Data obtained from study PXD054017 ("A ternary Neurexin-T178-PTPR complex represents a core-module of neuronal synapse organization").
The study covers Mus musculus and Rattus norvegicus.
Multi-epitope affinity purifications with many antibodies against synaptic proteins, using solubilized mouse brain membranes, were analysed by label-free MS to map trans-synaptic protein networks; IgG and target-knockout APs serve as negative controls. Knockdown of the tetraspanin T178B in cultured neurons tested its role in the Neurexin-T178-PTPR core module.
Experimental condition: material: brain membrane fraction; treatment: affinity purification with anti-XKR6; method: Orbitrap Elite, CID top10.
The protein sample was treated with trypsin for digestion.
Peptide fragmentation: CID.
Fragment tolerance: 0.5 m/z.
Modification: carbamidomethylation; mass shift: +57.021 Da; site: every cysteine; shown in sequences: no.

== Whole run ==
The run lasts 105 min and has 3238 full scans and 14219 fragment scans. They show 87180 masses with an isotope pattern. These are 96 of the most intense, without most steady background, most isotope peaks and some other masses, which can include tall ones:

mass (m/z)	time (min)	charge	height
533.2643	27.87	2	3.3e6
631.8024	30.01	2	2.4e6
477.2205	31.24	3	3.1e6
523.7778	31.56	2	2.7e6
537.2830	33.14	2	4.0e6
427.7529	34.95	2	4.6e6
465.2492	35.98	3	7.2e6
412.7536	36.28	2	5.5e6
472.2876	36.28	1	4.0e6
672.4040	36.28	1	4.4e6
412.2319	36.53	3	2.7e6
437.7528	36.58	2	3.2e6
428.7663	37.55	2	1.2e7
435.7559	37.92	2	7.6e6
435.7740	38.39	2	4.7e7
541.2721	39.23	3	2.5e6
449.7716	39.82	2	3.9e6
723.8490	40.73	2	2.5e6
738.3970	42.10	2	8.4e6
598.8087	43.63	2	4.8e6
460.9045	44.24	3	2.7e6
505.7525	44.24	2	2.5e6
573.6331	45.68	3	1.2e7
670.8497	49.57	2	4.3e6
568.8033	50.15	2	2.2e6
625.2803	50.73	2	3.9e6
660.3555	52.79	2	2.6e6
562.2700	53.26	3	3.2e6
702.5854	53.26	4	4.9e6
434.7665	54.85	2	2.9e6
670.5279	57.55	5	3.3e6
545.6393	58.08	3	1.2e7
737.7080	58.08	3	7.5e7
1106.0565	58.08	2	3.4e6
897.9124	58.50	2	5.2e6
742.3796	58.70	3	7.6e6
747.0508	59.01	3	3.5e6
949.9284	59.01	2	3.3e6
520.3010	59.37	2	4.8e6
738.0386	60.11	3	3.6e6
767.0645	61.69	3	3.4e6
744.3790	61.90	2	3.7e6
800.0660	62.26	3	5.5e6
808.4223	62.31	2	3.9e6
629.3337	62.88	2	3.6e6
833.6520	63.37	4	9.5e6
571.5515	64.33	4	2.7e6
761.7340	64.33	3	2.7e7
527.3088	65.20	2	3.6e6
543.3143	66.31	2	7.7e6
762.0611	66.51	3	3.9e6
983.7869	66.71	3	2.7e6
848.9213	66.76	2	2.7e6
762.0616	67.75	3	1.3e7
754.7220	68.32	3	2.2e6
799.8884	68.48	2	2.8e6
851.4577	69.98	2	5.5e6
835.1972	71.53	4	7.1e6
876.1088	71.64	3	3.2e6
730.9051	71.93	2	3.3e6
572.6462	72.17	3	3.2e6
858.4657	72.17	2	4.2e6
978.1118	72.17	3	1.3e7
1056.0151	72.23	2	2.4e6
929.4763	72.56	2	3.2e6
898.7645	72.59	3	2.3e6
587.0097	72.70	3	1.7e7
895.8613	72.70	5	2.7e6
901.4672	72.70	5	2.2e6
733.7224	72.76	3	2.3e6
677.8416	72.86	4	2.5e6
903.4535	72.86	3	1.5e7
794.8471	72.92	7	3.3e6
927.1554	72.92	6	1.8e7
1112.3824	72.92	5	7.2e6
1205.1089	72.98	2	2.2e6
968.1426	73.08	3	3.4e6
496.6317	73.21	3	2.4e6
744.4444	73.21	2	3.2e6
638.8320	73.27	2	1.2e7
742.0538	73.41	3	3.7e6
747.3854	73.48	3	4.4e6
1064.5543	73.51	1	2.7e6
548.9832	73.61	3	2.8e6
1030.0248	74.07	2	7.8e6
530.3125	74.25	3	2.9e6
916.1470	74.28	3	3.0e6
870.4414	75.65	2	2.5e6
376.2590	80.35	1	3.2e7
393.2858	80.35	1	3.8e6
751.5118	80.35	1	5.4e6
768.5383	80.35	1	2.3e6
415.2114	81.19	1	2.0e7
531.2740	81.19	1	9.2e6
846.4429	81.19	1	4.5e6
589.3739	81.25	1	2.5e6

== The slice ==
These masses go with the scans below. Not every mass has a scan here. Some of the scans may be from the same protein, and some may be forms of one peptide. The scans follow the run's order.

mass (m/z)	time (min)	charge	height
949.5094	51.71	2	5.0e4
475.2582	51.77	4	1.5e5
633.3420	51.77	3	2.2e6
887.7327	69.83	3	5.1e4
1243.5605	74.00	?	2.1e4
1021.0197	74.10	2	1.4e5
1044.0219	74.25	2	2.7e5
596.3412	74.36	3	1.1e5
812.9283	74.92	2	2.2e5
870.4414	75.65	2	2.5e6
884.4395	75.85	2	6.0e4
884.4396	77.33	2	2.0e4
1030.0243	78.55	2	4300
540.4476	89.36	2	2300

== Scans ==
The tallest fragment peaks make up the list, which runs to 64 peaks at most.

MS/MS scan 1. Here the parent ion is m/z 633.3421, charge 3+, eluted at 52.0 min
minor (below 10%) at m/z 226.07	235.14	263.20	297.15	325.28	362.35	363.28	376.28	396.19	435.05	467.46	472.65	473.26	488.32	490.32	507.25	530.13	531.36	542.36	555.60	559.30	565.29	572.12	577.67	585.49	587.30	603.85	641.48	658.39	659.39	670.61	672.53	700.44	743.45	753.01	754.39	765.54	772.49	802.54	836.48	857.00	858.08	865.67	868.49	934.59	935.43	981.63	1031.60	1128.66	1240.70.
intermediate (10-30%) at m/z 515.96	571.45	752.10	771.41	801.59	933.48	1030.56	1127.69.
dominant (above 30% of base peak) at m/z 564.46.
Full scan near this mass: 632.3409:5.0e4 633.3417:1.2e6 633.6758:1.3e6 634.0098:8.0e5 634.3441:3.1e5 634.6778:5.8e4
Peaks accounted for:
396.19	b4
435.05	b8++
467.46	y8++
515.96	y9++
559.30	b5
564.46	y10++
571.45	y15-H2O+++
577.67	y15+++
658.39	b6
659.39	b6 13C
670.61	y12++
752.10	y13++
771.41	b7
772.49	b7 13C
801.59	y14++
865.67	y15++
868.49	b8
933.48	y8
934.59	y8 13C
1030.56	y9
1031.60	y9 13C
1127.69	y10
1128.66	y10 13C
1240.70	y11
Shortlist:
- APQVYVLPPPAEEMTKK (high, 99%)
Protein: Ig-like domain-containing protein (Q9D8L4, Mus musculus)

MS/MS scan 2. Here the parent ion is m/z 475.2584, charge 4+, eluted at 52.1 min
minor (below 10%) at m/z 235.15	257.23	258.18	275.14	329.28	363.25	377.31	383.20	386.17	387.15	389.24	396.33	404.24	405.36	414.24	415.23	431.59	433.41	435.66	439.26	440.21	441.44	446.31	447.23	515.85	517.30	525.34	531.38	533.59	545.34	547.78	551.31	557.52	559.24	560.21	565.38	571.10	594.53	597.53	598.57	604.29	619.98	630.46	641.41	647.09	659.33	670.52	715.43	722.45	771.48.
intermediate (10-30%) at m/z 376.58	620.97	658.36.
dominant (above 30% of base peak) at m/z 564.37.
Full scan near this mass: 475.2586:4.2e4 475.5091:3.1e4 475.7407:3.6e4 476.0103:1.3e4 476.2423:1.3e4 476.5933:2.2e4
Same neutral mass as scan 1, in a different charge state and at about the same time. The peaks in common include scan 1's b5, b6, b7, y9++ and y10++.
Peaks accounted for:
376.58	y10+++ or y3
515.85	y9++
559.24	b5
560.21	b5 13C
564.37	y10++
620.97	y11++
658.36	b6
659.33	b6 13C
771.48	b7
Shortlist:
- APQVYVLPPPAEEMTKK (high, 99%)
Protein: Ig-like domain-containing protein (Q9D8L4, Mus musculus)

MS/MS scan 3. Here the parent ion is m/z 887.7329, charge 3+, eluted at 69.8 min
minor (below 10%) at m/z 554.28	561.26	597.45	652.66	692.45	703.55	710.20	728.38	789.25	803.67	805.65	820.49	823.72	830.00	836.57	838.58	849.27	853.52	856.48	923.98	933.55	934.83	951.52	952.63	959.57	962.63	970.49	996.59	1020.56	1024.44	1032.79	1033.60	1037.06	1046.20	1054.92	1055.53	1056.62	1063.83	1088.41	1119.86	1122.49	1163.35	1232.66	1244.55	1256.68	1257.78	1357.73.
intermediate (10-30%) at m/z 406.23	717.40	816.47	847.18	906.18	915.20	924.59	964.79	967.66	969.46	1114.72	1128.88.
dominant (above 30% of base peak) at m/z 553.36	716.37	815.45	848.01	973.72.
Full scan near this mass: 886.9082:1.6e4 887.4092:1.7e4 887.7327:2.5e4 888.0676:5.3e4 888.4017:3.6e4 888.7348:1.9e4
Peaks accounted for:
406.23	y3
553.36	y4
554.28	y4 13C
597.45	b6
703.55	y12++
716.37	y5
717.40	y5 13C
728.38	b7
803.67	y14++
815.45	y6
816.47	y6 13C
847.18	y15++
856.48	b8
915.20	b18-H2O++
923.98	b18++
951.52	b9-H2O
967.66	y17++
969.46	b9
970.49	b9 13C
973.72	b19++
1056.62	b10
1088.41	y9
1114.72	y19++
1128.88	b21++
1256.68	b12
1257.78	b12 13C
1357.73	b13
Shortlist:
- SSSTAYMQLSSLTSEDSAVYFCAR (high, 99%)
Protein: Ig-like domain-containing protein (Q9D8L4, Mus musculus)

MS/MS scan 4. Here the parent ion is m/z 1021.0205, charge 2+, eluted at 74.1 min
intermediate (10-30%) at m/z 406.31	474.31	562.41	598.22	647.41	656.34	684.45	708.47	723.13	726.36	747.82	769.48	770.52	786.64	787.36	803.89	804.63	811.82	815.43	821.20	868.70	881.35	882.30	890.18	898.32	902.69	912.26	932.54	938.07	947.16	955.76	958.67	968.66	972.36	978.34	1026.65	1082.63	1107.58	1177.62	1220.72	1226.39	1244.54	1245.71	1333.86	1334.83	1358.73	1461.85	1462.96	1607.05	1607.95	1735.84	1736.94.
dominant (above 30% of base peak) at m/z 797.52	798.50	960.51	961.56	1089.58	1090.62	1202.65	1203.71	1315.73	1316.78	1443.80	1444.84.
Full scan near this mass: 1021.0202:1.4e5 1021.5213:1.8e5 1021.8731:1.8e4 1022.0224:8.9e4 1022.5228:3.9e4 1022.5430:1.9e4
Peaks accounted for: none
Shortlist: not identified

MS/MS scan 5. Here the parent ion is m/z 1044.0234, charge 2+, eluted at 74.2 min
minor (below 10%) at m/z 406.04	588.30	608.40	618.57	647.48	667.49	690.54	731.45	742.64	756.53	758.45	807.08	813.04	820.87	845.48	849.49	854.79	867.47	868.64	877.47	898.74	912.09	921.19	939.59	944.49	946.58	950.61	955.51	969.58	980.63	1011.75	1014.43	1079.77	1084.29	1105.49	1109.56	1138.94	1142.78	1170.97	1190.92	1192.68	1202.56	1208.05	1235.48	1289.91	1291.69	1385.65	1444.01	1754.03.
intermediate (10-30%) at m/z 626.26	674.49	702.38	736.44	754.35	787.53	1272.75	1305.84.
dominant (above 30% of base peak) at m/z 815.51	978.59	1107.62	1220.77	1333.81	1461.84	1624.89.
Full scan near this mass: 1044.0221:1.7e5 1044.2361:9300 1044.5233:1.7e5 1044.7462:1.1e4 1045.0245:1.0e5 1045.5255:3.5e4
Peaks accounted for:
608.40	y5-H2O
626.26	y5
667.49	b11++
674.49	a6
702.38	b6
736.44	y6-H2O
754.35	y6
787.53	a7
815.51	b7
849.49	y7-H2O
867.47	y7
868.64	y7 13C
877.47	b14++
921.19	b15++
950.61	a8
978.59	b8
980.63	y8
1107.62	b9
1109.56	y9
1192.68	a10
1220.77	b10
1272.75	y10
1305.84	a11
1333.81	b11
1385.65	y11
1461.84	b12
1624.89	b13
1754.03	b14
Shortlist:
- YRDGPLLYELLQYESS[Formyl]L (medium, 70%)
- YRDGPLLYELLQYES[Formyl]SL (very low, 20%)
Protein: XK-related protein 6 (Xkr6, E9Q6C8, Mus musculus)

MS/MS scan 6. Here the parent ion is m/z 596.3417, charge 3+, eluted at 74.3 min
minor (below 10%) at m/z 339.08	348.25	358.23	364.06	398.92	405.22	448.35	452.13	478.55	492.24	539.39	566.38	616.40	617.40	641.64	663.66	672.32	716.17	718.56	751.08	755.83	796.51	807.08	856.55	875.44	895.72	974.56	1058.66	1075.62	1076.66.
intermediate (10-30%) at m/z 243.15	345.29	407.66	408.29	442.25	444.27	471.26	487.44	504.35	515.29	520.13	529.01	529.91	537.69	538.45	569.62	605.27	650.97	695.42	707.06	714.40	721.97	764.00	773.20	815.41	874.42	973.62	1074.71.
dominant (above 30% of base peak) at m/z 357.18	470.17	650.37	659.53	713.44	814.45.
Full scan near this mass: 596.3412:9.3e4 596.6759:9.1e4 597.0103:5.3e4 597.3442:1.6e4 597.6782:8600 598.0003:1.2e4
Peaks accounted for:
243.15	b2
339.08	b3-H2O
345.29	y3
357.18	b3
358.23	b3 13C
398.92	y8-H2O++
407.66	y8++
442.25	a4
444.27	y4
448.35	y9-H2O++
452.13	b4-H2O
470.17	b4
471.26	b4 13C
487.44	b8++
515.29	y5
529.01	b9-H2O++
529.91	y10-H2O++
537.69	b9++
566.38	b5-NH3
616.40	y6
650.37	y12-H2O++
659.53	y12++
672.32	b12++
695.42	y7-H2O
707.06	y13-H2O++
713.44	y7
714.40	y7 13C
716.17	y13++
721.97	b13++
773.20	y14++
796.51	y8-H2O
807.08	b15++
814.45	y8
815.41	y8 13C
874.42	b7
875.44	b7 13C
973.62	b8
974.56	b8 13C
1058.66	y10-H2O
1074.71	b9
1075.62	b9 13C
1076.66	y10
Shortlist:
- T[Formyl]INILQYVTPTAVGIR (low, 45%)
- [Formyl]-TINILQYVTPTAVGIR (low, 40%)
- another sequence or form (very low, 15%)
Protein: XK-related protein 6 (Xkr6, E9Q6C8, Mus musculus)

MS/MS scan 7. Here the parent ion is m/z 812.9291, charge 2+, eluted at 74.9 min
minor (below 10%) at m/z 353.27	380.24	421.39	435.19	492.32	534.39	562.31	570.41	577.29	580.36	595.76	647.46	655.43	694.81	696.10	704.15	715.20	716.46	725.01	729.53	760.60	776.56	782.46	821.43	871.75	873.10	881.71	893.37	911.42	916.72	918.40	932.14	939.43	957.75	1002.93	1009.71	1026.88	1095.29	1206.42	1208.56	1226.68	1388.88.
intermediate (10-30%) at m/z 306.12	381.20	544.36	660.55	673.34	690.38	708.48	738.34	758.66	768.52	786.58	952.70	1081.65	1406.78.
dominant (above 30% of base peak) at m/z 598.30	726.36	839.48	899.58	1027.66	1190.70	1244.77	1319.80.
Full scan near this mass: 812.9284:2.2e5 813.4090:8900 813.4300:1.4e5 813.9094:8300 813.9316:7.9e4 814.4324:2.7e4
Peaks accounted for:
306.12	y3
353.27	a4
381.20	b4
435.19	y4
544.36	b5
580.36	y5-H2O
598.30	y5
655.43	b6-H2O
673.34	b6
726.36	y6
768.52	b7-H2O
786.58	b7
821.43	y7-H2O
839.48	y7
881.71	b8-H2O
899.58	b8
952.70	y8
1009.71	b9-H2O
1027.66	b9
1081.65	y9
1190.70	b10
1226.68	y10-H2O
1244.77	y10
1319.80	b11
1388.88	b12-H2O
1406.78	b12
Shortlist:
- GPLLYELLQYESSL (high, 99%)
Protein: XK-related protein 6 (Xkr6, E9Q6C8, Mus musculus)

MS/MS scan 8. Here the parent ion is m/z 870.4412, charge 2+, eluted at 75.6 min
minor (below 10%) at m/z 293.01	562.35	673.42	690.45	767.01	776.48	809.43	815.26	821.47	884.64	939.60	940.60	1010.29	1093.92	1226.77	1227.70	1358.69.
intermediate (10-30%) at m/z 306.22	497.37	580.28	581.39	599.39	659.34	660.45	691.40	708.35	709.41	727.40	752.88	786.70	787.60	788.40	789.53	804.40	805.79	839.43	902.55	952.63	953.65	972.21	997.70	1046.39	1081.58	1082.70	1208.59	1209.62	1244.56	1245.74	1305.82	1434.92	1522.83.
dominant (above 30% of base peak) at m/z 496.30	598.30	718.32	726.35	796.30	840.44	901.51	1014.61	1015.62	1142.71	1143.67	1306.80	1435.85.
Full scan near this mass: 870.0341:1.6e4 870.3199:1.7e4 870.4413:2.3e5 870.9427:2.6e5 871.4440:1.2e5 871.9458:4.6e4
Compared with scan 7, the neutral mass is about 115.02 Da heavier. The peaks in common include that scan's y3, y5, y6, y7, y8, y9 and y10. Shifted by that mass: scan 7's b4 to 496.30 (b5 here), b5 to 659.34 (b6 here), b7 to 901.51 (b8 here), b8 to 1014.61 (b9 here), b9 to 1142.71 (b10 here).
Peaks accounted for:
306.22	y3
496.30	b5
497.37	b5 13C
580.28	y5-H2O
598.30	y5
659.34	b6
708.35	y6-H2O
726.35	y6
727.40	y6 13C
821.47	y7-H2O
839.43	y7
901.51	b8
902.55	b8 13C
952.63	y8
953.65	y8 13C
1014.61	b9
1081.58	y9
1142.71	b10
1244.56	y10
1305.82	b11
Shortlist:
- DGPLLYELLQYESSL (high, 99%)
Protein: XK-related protein 6 (Xkr6, E9Q6C8, Mus musculus)

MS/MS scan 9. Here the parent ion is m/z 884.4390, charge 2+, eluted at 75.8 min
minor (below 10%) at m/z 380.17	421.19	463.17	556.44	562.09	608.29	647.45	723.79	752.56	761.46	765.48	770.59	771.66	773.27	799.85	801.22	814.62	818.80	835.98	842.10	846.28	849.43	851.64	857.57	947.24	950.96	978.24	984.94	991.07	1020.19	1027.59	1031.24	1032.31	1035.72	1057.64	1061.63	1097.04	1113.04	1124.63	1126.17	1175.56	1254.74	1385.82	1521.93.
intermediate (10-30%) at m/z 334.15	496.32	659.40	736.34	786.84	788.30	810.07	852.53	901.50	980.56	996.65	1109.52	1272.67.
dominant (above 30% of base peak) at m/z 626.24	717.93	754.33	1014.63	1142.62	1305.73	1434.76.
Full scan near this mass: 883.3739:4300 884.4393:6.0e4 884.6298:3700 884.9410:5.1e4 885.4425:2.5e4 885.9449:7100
Against scan 8, the neutral mass is about 28.00 Da heavier. Recurring here: that scan's b5, b6, b8, b9, b10 and b11. Shifted by that mass: that scan's y3 to 334.15, y5 to 626.24, y6 to 754.33, y8 to 980.56, y9 to 1109.52.
Peaks accounted for:
334.15	y3
463.17	y4
496.32	b5
608.29	y5-H2O
626.24	y5
659.40	b6
736.34	y6-H2O
754.33	y6
788.30	b7
849.43	y7-H2O
901.50	b8
980.56	y8
996.65	b9-H2O
1014.63	b9
1109.52	y9
1124.63	b10-H2O
1142.62	b10
1254.74	y10-H2O
1272.67	y10
1305.73	b11
1385.82	y11
1434.76	b12
1521.93	b13
Shortlist:
- DGPLLYELLQYESS[Formyl]L (medium, 80%)
- DGPLLYELLQYES[Formyl]SL (very low, 5%)
Protein: XK-related protein 6 (Xkr6, E9Q6C8, Mus musculus)

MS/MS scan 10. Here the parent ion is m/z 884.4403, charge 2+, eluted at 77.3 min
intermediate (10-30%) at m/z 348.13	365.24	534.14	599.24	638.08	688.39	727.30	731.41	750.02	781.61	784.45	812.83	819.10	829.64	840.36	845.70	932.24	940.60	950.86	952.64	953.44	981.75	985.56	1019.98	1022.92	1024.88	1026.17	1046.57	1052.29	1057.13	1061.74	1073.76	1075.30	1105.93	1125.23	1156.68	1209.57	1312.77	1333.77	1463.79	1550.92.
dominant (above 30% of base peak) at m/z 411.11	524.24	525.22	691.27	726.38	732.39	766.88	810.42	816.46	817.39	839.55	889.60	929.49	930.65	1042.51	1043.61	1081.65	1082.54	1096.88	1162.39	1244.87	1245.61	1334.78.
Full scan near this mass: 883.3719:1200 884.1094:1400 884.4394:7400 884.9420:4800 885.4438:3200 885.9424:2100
Relative to scan 8, the neutral mass is about 28.00 Da heavier. The peaks in common include that scan's y6, y7, y8, y9 and y10. Shifted by that mass: that scan's b5 to 524.24, b8 to 929.49, b9 to 1042.51, b11 to 1333.77.
Peaks accounted for:
411.11	b4
524.24	b5
525.22	b5 13C
726.38	y6
727.30	y6 13C
816.46	b7
839.55	y7
840.36	y7 13C
929.49	b8
952.64	y8
1042.51	b9
1081.65	y9
1082.54	y9 13C
1244.87	y10
1333.77	b11
1550.92	y13-NH3
Shortlist:
- [Formyl]-DGPLLYELLQYESSL (fairly high, 90%)
Protein: XK-related protein 6 (Xkr6, E9Q6C8, Mus musculus)

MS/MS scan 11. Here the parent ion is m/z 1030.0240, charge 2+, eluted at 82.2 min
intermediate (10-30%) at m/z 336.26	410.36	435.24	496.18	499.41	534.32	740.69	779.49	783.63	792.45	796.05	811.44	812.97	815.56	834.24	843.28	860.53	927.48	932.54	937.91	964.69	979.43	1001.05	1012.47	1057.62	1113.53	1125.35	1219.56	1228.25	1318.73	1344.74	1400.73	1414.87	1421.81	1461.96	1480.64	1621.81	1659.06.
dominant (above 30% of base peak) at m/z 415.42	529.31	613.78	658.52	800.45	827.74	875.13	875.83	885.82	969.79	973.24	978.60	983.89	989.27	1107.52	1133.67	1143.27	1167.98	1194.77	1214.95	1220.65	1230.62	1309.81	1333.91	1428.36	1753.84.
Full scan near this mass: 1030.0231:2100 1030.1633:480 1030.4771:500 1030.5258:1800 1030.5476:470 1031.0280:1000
Compared with scan 8, the neutral mass is about 319.17 Da heavier. Moved by the same mass: that scan's b5 to 815.56 (b7 here), b6 to 978.60 (b8 here), b8 to 1220.65 (b10 here), b9 to 1333.91 (b11 here), b10 to 1461.96 (b12 here).
Peaks accounted for:
435.24	y4 or b3
812.97	b13++
815.56	b7
964.69	b16++
978.60	b8
979.43	b8 13C
1107.52	b9
1220.65	b10
1333.91	b11
1461.96	b12
1753.84	b14
Shortlist:
- YRDGPLLYELLQYESSL (high, 99%)
Protein: XK-related protein 6 (Xkr6, E9Q6C8, Mus musculus)

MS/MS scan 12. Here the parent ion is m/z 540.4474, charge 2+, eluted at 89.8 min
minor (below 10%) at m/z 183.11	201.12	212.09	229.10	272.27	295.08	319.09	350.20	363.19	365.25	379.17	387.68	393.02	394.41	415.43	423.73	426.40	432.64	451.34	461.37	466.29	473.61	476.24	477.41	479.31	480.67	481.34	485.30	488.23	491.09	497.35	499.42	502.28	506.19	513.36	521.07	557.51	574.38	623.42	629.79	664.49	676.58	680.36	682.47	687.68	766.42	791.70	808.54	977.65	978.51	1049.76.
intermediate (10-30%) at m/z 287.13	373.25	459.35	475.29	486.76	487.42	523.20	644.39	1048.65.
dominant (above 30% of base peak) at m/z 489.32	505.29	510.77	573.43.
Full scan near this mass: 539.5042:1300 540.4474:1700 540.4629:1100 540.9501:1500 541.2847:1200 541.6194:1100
Peaks accounted for: none
Shortlist: unidentified

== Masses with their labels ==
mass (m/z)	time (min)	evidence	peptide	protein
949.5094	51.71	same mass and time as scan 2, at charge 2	APQVYVLPPPAEEMTKK	Ig-like domain-containing protein (Q9D8L4)
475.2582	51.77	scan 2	APQVYVLPPPAEEMTKK	Ig-like domain-containing protein (Q9D8L4)
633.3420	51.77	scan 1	APQVYVLPPPAEEMTKK	Ig-like domain-containing protein (Q9D8L4)
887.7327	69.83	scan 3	SSSTAYMQLSSLTSEDSAVYFCAR	Ig-like domain-containing protein (Q9D8L4)
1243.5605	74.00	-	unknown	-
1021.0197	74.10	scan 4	unknown	-
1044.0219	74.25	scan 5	YRDGPLLYELLQYESS[Formyl]L (site uncertain)	Xkr6
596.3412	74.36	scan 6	T[Formyl]INILQYVTPTAVGIR (site uncertain)	Xkr6
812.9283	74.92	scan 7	GPLLYELLQYESSL	Xkr6
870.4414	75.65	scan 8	DGPLLYELLQYESSL	Xkr6
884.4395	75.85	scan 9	DGPLLYELLQYESS[Formyl]L (site uncertain)	Xkr6
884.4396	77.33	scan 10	[Formyl]-DGPLLYELLQYESSL	Xkr6
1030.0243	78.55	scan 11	YRDGPLLYELLQYESSL	Xkr6
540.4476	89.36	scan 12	unknown	-

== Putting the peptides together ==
- Scans 1, 2 and 3: 2 peptides of Ig-like domain-containing protein (Q9D8L4, Mus musculus). These scans cover residues 94-117 and 371-387 of its 473 residues.
- Scans 5, 6, 7, 8, 9, 10 and 11: 4 peptides of XK-related protein 6 (Xkr6, E9Q6C8, Mus musculus). These scans cover residues 606-638 of its 638 residues.